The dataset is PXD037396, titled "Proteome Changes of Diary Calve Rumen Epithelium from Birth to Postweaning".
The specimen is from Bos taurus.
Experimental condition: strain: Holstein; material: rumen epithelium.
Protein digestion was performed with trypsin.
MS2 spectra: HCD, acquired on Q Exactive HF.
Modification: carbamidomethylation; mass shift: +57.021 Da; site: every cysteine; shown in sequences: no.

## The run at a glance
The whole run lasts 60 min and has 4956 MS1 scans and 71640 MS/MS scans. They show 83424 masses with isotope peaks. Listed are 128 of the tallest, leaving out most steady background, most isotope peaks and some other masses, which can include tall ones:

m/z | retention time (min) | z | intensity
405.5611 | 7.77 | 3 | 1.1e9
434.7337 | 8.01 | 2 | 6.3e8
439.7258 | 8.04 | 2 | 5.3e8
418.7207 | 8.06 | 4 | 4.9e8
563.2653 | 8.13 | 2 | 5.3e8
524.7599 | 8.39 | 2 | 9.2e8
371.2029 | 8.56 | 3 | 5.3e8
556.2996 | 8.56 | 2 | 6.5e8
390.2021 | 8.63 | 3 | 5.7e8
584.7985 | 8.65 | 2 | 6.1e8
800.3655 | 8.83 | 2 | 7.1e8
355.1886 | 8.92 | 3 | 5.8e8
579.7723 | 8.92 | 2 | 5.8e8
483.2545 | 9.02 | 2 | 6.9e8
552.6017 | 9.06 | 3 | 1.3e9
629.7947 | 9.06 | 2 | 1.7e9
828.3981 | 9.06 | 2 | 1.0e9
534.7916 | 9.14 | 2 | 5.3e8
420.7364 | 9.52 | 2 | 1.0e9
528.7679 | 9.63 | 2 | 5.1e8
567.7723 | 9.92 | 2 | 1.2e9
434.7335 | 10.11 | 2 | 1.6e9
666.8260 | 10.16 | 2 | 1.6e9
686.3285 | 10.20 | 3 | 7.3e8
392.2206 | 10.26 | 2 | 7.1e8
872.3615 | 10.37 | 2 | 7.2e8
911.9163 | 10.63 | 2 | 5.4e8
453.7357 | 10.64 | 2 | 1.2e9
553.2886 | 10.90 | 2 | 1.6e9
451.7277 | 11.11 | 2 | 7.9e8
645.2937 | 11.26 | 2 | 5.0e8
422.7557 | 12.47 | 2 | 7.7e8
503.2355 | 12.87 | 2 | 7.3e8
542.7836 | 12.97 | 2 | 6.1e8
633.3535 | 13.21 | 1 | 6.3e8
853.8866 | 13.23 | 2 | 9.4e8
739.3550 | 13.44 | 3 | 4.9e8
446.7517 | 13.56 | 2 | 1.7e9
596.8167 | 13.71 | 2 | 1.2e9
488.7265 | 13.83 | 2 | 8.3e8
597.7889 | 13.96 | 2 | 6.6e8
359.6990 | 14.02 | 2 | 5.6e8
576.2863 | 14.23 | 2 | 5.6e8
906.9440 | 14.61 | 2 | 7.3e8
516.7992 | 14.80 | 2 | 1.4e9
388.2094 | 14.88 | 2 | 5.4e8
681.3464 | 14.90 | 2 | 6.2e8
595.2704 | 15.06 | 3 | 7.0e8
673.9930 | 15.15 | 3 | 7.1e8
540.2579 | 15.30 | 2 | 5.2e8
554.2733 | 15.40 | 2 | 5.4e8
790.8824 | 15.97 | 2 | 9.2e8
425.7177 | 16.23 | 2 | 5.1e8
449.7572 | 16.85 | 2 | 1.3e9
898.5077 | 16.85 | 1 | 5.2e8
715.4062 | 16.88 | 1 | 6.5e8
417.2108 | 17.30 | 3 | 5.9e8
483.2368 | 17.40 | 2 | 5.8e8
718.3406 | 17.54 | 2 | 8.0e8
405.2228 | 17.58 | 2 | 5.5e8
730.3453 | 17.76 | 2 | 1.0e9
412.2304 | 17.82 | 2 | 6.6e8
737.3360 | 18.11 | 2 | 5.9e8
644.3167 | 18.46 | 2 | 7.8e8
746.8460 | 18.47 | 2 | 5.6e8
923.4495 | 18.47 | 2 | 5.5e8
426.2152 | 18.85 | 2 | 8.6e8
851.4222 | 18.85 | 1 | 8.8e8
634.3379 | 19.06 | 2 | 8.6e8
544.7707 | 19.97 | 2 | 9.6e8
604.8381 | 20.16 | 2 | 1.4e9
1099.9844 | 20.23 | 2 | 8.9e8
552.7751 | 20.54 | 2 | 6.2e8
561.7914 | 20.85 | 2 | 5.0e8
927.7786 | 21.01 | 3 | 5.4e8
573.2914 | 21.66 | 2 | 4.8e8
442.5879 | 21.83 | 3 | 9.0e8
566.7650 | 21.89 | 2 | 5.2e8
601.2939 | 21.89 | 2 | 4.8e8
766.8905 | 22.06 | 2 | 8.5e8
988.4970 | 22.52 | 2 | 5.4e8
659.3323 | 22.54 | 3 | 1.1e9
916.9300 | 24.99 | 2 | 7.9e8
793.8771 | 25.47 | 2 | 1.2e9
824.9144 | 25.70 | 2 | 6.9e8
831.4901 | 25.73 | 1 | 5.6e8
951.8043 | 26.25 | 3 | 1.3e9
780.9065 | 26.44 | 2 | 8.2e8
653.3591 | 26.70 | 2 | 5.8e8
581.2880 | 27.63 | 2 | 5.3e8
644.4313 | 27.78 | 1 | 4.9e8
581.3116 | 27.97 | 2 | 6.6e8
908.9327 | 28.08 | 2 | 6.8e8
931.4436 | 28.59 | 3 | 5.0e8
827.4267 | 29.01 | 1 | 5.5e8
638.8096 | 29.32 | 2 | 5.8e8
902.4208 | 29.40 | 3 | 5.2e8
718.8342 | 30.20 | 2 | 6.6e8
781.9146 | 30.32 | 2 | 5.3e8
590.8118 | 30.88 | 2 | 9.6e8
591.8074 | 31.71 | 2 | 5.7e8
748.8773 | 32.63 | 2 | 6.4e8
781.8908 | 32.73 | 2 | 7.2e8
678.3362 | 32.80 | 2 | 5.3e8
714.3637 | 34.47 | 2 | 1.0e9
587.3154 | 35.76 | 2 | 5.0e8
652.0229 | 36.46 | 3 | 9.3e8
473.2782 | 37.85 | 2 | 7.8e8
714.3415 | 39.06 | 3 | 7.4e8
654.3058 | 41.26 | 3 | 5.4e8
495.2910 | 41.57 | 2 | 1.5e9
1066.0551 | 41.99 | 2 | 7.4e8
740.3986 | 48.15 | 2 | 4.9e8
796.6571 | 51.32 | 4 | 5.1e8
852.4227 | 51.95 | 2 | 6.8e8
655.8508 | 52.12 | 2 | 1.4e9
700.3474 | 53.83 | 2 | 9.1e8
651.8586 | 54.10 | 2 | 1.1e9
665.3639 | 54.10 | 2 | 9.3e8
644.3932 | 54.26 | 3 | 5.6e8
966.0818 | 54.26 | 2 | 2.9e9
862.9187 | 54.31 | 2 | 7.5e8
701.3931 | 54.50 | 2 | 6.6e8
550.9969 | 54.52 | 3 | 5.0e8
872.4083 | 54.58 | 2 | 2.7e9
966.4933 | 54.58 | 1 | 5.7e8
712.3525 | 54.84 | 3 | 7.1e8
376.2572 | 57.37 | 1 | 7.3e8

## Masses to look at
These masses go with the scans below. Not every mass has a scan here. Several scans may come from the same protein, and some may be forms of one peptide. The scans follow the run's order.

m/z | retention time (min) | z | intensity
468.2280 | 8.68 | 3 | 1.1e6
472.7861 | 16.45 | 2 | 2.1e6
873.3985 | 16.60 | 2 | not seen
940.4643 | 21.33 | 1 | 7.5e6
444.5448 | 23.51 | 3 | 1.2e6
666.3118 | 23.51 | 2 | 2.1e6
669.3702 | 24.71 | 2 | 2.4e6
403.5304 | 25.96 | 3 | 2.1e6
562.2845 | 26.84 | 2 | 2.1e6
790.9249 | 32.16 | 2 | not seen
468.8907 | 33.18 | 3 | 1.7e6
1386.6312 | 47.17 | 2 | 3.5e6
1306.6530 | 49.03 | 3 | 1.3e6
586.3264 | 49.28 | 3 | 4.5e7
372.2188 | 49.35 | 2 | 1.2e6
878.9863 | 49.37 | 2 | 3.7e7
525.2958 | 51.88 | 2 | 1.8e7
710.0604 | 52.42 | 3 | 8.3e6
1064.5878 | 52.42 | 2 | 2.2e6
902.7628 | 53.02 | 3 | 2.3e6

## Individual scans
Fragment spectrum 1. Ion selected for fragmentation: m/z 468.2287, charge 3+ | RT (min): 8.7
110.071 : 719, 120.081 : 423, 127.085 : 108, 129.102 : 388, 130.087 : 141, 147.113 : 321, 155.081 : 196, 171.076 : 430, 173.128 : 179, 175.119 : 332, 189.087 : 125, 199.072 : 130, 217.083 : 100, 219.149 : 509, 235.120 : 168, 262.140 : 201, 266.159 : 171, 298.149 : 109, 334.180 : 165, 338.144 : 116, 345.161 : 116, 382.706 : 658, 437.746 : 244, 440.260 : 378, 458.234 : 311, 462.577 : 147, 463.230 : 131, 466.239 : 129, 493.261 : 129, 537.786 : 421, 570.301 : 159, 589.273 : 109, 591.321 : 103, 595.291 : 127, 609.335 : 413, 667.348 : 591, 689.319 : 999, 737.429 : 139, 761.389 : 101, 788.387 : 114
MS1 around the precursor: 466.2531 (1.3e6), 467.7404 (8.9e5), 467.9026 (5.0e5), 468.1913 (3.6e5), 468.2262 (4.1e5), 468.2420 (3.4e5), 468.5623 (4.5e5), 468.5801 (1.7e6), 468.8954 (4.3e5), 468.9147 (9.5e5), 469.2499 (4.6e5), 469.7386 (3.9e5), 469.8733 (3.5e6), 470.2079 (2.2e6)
Plausible peptides: {"KTQDTSFHGPER": "90%"}
Fragment matches:
- H immonium, 110.071
- F immonium, 120.081
- y1, 175.119
- y5++, 298.149
- y4, 458.234
- y5, 595.291

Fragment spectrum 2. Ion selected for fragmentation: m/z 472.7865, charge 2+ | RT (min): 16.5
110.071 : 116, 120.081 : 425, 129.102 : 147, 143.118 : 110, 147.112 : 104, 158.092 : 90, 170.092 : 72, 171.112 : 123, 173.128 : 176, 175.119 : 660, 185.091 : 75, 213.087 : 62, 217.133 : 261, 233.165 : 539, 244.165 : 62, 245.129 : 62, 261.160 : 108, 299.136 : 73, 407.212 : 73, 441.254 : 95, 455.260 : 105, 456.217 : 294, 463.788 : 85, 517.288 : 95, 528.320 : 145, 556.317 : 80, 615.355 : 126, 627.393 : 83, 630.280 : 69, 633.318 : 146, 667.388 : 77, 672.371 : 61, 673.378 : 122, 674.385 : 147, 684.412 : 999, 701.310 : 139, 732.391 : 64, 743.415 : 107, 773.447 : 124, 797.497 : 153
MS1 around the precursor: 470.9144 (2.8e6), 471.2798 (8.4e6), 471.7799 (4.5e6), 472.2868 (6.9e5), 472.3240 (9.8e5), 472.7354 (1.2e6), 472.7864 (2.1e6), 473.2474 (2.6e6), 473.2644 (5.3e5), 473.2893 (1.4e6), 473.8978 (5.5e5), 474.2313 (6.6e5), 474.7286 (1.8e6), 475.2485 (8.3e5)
Plausible peptides: {"FLGVQRPK": "99%"}
Fragment matches:
- F immonium, 120.081
- y1-H2O, 129.102
- LG-CO internal, 143.118
- y1, 147.112
- LG internal, 171.112
- a2, 233.165
- y2, 244.165
- b2, 261.160
- GVQR internal, 441.254
- y4, 528.320
- y5, 627.393
- y6-NH3, 667.388
- y6, 684.412
- y7, 797.497

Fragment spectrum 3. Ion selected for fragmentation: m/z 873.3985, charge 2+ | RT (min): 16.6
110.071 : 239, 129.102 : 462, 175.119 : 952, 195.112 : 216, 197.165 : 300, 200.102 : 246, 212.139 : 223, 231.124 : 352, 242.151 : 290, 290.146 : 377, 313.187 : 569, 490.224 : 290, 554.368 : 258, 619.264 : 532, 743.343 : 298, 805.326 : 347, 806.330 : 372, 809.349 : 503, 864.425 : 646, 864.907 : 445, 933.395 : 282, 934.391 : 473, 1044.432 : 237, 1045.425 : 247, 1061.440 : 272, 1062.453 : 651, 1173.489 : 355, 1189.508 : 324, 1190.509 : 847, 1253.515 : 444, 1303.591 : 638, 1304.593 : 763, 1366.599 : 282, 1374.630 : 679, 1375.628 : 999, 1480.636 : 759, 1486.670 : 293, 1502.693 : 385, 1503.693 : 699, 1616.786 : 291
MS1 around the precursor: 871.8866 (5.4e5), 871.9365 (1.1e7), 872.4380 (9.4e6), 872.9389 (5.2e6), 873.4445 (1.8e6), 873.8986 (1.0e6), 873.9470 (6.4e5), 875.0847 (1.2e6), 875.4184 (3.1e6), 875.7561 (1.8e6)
Plausible peptides: {"KHNLCGETEEEMIR": "90%"}
Fragment matches:
- H immonium, 110.071
- y1, 175.119
- y13++, 809.349
- y10, 1253.515
- y11, 1366.599
- y12, 1480.636

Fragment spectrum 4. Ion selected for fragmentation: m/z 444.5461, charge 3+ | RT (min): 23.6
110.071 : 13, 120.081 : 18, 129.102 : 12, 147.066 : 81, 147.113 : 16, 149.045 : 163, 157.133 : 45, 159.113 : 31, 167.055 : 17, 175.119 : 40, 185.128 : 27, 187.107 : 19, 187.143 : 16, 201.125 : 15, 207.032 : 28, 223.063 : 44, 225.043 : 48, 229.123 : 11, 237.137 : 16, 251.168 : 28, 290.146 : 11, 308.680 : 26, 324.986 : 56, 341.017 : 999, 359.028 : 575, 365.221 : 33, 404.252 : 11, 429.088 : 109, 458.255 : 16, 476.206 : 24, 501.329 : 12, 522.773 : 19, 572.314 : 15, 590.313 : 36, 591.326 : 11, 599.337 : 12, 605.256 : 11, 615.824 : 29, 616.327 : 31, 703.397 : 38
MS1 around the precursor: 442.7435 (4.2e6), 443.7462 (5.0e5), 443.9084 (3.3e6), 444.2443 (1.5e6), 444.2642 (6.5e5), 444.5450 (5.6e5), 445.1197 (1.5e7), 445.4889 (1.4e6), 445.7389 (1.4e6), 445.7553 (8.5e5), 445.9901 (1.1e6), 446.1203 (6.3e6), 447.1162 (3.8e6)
Plausible peptides: {"VHIEFTEGEDR": "90%"}
Fragment matches:
- H immonium, 110.071
- F immonium, 120.081
- y1, 175.119
- b2, 237.137
- y2, 290.146
- y4, 476.206
- y5, 605.256

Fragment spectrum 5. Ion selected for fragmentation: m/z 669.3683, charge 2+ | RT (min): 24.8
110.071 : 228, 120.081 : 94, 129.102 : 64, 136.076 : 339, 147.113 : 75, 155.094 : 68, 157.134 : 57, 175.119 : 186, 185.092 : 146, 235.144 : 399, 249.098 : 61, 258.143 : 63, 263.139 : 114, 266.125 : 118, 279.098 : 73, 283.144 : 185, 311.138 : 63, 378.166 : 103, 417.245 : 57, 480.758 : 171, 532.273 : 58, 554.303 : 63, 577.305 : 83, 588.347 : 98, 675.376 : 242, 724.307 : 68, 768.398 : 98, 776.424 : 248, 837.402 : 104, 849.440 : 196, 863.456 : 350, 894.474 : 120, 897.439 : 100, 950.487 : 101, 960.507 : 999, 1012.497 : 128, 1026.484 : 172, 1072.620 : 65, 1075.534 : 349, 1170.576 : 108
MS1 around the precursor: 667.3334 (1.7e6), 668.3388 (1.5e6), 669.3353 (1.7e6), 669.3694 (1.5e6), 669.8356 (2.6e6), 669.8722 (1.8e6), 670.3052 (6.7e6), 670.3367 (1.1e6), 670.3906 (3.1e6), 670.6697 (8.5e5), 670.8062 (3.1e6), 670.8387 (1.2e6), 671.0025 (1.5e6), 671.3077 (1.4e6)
Plausible peptides: {"HQVQACLLLQK": "90%"}
Fragment matches:
- H immonium, 110.071
- y1-H2O, 129.102
- y1, 147.113
- b2-NH3, 249.098
- y2-NH3, 258.143
- b2, 266.125
- b7, 837.402
- b8, 950.487
- y9, 1072.620
Apparently also in the isolation window: VYDPSTSSLNVR, 2+, precursor 669.33. Ions: y1 175.119, b2 263.139, b3 378.166, y5 588.347, y6 675.376, y7 776.424, y8 863.456, y9 960.507, y10 1075.534

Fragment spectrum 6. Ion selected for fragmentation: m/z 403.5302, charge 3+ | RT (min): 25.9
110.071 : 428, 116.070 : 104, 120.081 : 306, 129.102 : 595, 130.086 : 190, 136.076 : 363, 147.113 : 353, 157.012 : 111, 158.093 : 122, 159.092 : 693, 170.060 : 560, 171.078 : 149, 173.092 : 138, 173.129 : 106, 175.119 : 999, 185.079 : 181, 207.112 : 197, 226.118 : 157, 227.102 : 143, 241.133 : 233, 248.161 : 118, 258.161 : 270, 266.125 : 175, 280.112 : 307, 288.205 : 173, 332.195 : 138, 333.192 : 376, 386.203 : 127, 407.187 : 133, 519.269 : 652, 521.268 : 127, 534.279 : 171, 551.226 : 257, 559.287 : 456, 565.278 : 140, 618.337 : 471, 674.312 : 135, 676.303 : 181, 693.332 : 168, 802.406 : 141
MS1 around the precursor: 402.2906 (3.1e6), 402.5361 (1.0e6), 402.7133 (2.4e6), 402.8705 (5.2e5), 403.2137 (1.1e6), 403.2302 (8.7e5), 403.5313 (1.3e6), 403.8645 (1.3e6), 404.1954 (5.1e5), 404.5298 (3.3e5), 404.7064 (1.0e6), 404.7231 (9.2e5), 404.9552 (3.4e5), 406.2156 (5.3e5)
Plausible peptides: {"VCFKDPEWK": "99%"}
Fragment matches:
- F immonium, 120.081
- y1-H2O, 129.102
- y1-NH3, 130.086
- y1, 147.113
- W immonium, 159.092
- y2, 333.192
- CFKD internal, 551.226
- y4, 559.287
- y5, 674.312
- y6, 802.406

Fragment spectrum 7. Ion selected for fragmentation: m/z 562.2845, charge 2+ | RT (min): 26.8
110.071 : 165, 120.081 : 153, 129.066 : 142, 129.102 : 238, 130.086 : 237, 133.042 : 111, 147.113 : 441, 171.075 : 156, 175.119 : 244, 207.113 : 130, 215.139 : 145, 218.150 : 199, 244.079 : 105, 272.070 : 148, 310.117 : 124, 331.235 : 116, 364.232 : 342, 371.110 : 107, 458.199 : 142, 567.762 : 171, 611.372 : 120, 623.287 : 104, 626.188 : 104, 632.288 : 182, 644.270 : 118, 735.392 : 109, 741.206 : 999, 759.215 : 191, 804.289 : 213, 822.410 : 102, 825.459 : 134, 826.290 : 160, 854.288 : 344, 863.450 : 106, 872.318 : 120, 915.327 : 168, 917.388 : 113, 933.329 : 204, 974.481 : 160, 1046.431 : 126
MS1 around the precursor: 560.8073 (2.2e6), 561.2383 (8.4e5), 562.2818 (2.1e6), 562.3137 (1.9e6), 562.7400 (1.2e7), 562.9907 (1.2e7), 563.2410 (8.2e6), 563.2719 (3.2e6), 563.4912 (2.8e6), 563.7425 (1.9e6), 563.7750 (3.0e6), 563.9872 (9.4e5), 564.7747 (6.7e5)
Plausible peptides: {"SFGPSVIM(ox)NR": "60%"}
Fragment matches:
- F immonium, 120.081
- y1, 175.119
- a2, 207.113
- b5-H2O, 458.199
- y6, 735.392
- y8-CH4SO, 825.459

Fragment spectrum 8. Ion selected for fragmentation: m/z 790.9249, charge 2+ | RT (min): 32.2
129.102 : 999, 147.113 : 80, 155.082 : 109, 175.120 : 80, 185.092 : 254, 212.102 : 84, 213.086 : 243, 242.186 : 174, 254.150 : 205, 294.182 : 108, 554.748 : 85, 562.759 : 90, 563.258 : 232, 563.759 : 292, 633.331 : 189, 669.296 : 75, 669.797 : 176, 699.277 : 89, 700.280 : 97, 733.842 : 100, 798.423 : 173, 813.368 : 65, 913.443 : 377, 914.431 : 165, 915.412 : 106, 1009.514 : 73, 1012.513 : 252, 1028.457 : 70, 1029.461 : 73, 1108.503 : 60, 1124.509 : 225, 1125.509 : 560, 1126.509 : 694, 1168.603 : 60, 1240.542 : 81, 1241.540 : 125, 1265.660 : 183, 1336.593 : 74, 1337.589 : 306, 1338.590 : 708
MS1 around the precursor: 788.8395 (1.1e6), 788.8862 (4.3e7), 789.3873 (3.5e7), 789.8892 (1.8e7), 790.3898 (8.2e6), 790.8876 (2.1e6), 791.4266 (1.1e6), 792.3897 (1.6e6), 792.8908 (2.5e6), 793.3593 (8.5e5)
Plausible peptides: {"TTLPGVVN(deam)GANNPGIR": "90%"}
Fragment matches:
- y1, 175.120
- b2-H2O, 185.092
- y13++, 633.331
- y8, 798.423
- y9, 913.443
- y10, 1012.513
- y12, 1168.603
- y13, 1265.660

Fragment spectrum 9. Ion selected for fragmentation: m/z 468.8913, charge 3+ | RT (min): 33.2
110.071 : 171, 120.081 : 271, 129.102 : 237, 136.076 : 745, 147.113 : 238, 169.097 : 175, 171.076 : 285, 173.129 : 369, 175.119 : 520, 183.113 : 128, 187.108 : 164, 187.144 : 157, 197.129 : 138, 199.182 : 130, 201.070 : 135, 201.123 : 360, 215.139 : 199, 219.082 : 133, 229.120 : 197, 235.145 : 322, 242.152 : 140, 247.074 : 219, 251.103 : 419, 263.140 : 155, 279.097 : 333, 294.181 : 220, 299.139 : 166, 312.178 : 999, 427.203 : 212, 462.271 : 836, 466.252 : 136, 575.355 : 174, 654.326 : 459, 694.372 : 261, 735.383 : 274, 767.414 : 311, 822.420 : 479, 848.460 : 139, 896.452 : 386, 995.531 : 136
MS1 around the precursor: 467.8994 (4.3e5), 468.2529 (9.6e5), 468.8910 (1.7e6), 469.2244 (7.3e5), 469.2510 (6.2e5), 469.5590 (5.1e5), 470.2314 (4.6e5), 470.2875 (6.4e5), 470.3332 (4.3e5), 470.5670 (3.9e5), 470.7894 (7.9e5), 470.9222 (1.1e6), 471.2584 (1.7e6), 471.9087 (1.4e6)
Plausible peptides: {"MDYVEINIDHR": "99%"}
Fragment matches:
- H immonium, 110.071
- Y immonium, 136.076
- y1, 175.119
- a2, 219.082
- b2, 247.074
- y2, 312.178
- y3, 427.203
- y5, 654.326
- y6, 767.414
- y7, 896.452
- y8, 995.531

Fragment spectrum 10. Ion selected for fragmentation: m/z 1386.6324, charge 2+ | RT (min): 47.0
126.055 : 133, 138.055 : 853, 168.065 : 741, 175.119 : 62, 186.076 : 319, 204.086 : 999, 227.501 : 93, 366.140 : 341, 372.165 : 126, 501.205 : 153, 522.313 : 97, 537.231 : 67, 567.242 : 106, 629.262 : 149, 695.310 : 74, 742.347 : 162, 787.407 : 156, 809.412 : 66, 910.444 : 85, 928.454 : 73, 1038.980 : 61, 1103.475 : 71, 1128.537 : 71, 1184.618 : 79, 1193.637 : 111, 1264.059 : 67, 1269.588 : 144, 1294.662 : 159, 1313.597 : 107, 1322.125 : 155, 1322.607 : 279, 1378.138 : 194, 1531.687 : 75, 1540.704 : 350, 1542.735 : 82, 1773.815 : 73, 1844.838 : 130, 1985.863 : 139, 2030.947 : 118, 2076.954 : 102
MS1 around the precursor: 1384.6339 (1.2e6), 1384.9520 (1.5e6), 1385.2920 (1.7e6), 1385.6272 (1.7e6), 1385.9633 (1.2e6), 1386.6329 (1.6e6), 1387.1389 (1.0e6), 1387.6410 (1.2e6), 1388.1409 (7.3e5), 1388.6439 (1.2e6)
Plausible peptides: {"AYHEQLSVAEITNACFEPANQMVK with a sodium ion in place of a proton (+21.982 Da); the site is not settled": "90%"}
Fragment matches:
- b3, 372.165
- b4, 501.205
- b5, 629.262
- b6, 742.347
- y7, 787.407
- b8-H2O, 910.444
- b8, 928.454
- b10, 1128.537
- b22++, 1264.059
- y22++, 1269.588
- b23++, 1313.597
- precursor-NH3++, 1378.138
- y13, 1531.687
- y15, 1773.815
- y16, 1844.838
- b17, 1985.863
- y18, 2030.947

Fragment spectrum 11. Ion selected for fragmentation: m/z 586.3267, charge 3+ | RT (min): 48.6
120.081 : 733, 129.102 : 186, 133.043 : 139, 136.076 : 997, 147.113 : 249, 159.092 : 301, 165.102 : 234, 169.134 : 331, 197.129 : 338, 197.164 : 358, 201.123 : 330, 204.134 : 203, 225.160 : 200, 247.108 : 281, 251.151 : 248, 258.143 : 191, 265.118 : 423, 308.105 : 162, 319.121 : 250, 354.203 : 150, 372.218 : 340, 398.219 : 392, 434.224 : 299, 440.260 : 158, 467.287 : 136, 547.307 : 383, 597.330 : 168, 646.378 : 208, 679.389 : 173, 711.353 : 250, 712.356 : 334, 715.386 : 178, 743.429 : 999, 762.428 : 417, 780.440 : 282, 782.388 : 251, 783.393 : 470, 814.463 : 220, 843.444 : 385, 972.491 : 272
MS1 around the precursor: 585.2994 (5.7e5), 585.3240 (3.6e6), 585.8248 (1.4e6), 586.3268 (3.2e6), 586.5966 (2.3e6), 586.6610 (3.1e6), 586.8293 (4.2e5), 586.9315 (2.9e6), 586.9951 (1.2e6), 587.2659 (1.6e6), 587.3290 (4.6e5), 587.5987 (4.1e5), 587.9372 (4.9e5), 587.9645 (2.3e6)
Plausible peptides: {"IHFPLATYAPVISAEK": "99%"}
Fragment matches:
- F immonium, 120.081
- y1-H2O, 129.102
- Y immonium, 136.076
- y1, 147.113
- PV-CO internal, 169.134
- PV internal, 197.129
- IS internal, 201.123
- TY-H2O internal, 247.108
- b2, 251.151
- y2-H2O, 258.143
- TY internal, 265.118
- y7++, 372.218
- b3, 398.219
- y4, 434.224
- y5, 547.307
- y6, 646.378
- b6, 679.389
- y7, 743.429
- b7-H2O, 762.428
- b7, 780.440
- y8, 814.463
Apparently also in the isolation window: EYFCWEGAFQHVGK, 3+, precursor 586.59. Ions: y2 204.134, y4 440.260, y6 715.386, y8 843.444, y9 972.491

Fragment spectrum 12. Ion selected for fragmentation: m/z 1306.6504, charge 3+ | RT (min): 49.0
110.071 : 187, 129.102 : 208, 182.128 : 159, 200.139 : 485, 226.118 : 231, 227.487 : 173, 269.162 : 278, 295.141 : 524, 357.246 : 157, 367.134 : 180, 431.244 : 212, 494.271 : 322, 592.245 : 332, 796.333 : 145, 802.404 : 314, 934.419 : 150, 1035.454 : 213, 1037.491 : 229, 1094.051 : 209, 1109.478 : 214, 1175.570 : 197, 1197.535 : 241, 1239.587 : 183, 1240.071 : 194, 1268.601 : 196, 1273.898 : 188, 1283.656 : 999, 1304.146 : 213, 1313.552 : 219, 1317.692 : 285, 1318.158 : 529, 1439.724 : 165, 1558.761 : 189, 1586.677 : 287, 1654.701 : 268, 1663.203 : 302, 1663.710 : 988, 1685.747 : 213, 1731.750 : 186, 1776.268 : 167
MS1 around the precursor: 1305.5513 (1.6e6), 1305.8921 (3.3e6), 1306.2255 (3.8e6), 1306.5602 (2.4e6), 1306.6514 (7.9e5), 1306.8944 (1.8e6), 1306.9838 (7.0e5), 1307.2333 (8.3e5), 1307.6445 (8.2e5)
Plausible peptides: {"RGGSPGAEHGEPDVLKDELQ(deam)LYEGVPGEVVPSGESGLR": "50%"}
Fragment matches:
- H immonium, 110.071
- PGA internal, 226.118
- y8, 802.404
- b11, 1035.454
- b20++, 1037.491
- b21++, 1094.051
- b22++, 1175.570
- b23++, 1240.071
- b24++, 1268.601
- y13, 1283.656
- y15, 1439.724
- b30++, 1558.761

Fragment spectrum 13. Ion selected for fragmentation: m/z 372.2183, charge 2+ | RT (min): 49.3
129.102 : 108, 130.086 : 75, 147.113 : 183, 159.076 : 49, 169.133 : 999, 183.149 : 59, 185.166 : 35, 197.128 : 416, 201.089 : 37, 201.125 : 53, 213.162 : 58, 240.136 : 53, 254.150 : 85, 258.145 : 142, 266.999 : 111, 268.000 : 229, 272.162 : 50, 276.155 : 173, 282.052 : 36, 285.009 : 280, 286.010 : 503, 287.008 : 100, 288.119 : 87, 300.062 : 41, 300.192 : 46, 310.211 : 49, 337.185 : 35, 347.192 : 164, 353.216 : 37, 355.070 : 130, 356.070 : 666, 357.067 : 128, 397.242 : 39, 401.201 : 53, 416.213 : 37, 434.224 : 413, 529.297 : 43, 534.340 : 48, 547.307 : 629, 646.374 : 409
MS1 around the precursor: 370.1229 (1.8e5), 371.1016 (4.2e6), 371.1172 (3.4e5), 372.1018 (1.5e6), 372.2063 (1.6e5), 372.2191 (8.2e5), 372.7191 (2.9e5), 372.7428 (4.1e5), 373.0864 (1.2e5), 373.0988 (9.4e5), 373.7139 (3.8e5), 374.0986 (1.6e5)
Against scan 11, this peptide measures about 1013.54 Da lighter. Shared peaks include that scan's y1, y4, y5 and y6.
Plausible peptides: {"PVISAEK": "99%"}
Fragment matches:
- y1-H2O, 129.102
- y1-NH3, 130.086
- y1, 147.113
- SA internal, 159.076
- a2, 169.133
- b2, 197.128
- IS internal, 201.125
- ISA-H2O internal, 254.150
- y2-H2O, 258.145
- ISA internal, 272.162
- y2, 276.155
- SAE internal, 288.119
- VIS internal, 300.192
- b3, 310.211
- y3, 347.192
- b4, 397.242
- ISAE internal, 401.201
- y4-H2O, 416.213
- y4, 434.224
- y5-H2O, 529.297
- y5, 547.307
- y6, 646.374

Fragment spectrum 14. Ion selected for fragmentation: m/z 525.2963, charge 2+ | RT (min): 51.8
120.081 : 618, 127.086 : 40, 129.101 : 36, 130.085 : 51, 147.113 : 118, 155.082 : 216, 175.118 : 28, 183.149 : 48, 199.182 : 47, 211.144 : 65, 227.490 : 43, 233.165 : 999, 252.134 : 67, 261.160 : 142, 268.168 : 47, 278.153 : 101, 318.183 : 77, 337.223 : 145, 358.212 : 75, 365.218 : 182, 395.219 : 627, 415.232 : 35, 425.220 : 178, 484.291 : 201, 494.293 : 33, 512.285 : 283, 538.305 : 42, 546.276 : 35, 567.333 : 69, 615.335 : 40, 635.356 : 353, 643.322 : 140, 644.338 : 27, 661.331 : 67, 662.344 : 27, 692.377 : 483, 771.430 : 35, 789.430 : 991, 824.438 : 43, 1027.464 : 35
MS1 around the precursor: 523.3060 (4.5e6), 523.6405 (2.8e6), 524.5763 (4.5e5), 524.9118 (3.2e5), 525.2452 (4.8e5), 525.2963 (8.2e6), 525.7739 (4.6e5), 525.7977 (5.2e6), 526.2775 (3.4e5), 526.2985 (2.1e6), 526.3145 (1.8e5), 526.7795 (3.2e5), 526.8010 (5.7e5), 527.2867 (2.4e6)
Plausible peptides: {"FLPGPLFMK": "99%"}
Fragment matches:
- F immonium, 120.081
- PG-CO internal, 127.086
- y1-H2O, 129.101
- y1-NH3, 130.085
- y1, 147.113
- PG internal, 155.082
- LP-CO internal, 183.149
- LP internal, 211.144
- a2, 233.165
- PGP internal, 252.134
- b2, 261.160
- y2, 278.153
- y5++, 318.183
- b3, 358.212
- LPGP internal, 365.218
- y7++, 395.219
- b4, 415.232
- y3, 425.220
- a5, 484.291
- b5, 512.285
- y4, 538.305
- y5, 635.356
- PGPLFM internal, 643.322
- y6, 692.377
- y7, 789.430

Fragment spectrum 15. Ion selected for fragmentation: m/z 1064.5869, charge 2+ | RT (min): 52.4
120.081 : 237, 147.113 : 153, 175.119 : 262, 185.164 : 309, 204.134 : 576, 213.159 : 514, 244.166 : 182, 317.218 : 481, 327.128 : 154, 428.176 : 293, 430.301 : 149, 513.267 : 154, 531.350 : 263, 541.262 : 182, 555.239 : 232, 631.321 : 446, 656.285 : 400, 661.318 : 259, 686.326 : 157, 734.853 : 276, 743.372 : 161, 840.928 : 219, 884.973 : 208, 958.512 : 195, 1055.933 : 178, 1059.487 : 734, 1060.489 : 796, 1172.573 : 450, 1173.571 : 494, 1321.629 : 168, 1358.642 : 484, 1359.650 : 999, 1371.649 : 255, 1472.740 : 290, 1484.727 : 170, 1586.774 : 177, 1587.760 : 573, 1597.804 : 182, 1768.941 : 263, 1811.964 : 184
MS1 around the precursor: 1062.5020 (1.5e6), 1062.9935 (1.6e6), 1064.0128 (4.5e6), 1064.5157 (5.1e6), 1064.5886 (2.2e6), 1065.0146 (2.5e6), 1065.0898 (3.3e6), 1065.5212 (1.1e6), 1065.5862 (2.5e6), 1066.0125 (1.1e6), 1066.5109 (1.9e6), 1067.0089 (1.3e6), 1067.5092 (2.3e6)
Plausible peptides: {"IVFPAAEDREQDLITIIGK": "99%"}
Fragment matches:
- F immonium, 120.081
- y1, 147.113
- a2, 185.164
- y2, 204.134
- b2, 213.159
- y3, 317.218
- y4, 430.301
- y5, 531.350
- b12++, 686.326
- b15-H2O++, 840.928
- y16++, 884.973
- y17++, 958.512
- b12, 1371.649
- b13, 1484.727
- b14, 1597.804
- y16, 1768.941
- b16, 1811.964
Apparently also in the isolation window: TPDNIDIWIGGNAEPMVER, 2+, precursor 1064.01. Ions: y1 175.119, b4 428.176, b5 541.262, y5 631.321, b6 656.285, y10 1059.487, y11 1172.573, y12 1358.642

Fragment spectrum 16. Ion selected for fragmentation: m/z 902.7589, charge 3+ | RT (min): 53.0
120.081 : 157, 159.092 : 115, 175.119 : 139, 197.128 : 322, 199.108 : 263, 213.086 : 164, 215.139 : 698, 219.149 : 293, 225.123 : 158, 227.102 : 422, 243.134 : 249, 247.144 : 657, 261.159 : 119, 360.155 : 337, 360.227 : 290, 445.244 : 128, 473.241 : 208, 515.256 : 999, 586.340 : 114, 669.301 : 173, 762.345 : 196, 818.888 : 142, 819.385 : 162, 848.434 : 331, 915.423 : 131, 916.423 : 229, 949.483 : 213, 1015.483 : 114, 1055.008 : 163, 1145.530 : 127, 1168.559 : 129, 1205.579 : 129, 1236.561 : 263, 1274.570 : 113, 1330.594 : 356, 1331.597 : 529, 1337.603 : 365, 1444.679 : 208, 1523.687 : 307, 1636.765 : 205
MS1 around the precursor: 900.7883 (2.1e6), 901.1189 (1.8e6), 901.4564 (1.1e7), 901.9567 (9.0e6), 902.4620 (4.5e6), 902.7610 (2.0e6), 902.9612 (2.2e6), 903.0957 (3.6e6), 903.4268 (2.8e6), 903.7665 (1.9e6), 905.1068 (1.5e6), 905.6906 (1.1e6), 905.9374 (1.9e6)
Plausible peptides: {"EIEPEPDFILWTGDDTPHVPNER": "90%"}
Fragment matches:
- F immonium, 120.081
- W immonium, 159.092
- y1, 175.119
- VP internal, 197.128
- TP internal, 199.108
- PD internal, 213.086
- a2, 215.139
- b2-H2O, 225.123
- EP internal, 227.102
- b2, 243.134
- FI internal, 261.159
- PDF internal, 360.155
- PDFI internal, 473.241
- y4, 515.256
- y12++, 669.301
- y13++, 762.345
- y14++, 818.888
- y14++ 13C, 819.385
- y7, 848.434
- y8, 949.483
- y18++, 1055.008
- y11, 1236.561
- y12, 1337.603
- y13, 1523.687
- y14, 1636.765

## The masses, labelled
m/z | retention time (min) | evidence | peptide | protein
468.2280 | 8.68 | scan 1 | KTQDTSFHGPER | MYBBP1A
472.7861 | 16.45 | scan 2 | FLGVQRPK | MYBBP1A
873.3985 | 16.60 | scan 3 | KHNLCGETEEEMIR | GSTM1
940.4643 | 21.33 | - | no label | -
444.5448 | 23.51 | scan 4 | VHIEFTEGEDR | HDLBP
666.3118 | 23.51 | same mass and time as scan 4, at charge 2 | VHIEFTEGEDR | HDLBP
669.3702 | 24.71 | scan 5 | HQVQACLLLQK | MYBBP1A
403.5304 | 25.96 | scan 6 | VCFKDPEWK | MYBBP1A
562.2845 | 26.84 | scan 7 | SFGPSVIM(ox)NR (uncertain) | AQP5, if the peptide is right
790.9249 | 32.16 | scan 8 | TTLPGVVN(deam)GANNPGIR | SMPDL3B
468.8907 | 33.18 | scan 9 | MDYVEINIDHR | HDLBP
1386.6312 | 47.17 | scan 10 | AYHEQLSVAEITNACFEPANQMVK, carrying a sodium ion in place of a proton (+21.982 Da) at an undetermined site | Tubulin alpha-1B chain (P81947) (or a close relative)
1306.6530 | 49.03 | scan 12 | RGGSPGAEHGEPDVLKDELQ(deam)LYEGVPGEVVPSGESGLR (uncertain) | TMEM40, if the peptide is right
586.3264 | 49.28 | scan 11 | IHFPLATYAPVISAEK | Tubulin alpha-1B chain (P81947) (or a close relative)
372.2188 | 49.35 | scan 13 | PVISAEK | Tubulin alpha-1B chain (P81947) (or a close relative)
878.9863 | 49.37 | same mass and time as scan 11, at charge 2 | IHFPLATYAPVISAEK | Tubulin alpha-1B chain (P81947) (or a close relative)
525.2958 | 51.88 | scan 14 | FLPGPLFMK | GSTM1
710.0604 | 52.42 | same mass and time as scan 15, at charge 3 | IVFPAAEDREQDLITIIGK | HDLBP
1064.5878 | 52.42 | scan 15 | IVFPAAEDREQDLITIIGK | HDLBP
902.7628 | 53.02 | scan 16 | EIEPEPDFILWTGDDTPHVPNER | SMPDL3B

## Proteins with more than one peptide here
- Scans 1, 2, 5 and 6: 4 peptides of MYB binding protein 1a (MYBBP1A, E1BKX3). These scans cover residues 436-447, 1039-1049, 1058-1066 and 1158-1165 of its 1353 residues.
- Scans 3 and 14: 2 peptides of Glutathione S-transferase Mu 1 (GSTM1, Q9N0V4). These scans cover residues 83-96 and 203-211 of its 218 residues.
- Scans 4, 9 and 15: 3 peptides of Vigilin (HDLBP, A0A3Q1NND0). These scans cover residues 397-407, 435-445 and 761-779 of its 1268 residues.
- Scans 8 and 16: 2 peptides of Acid sphingomyelinase-like phosphodiesterase (SMPDL3B, A6QQN6). These scans cover residues 80-102 and 308-323 of its 456 residues.
- Scans 10, 11 and 13: 3 peptides of Tubulin alpha-1B chain (P81947). These scans cover residues 265-304 of its 451 residues. Each could also come from a close relative.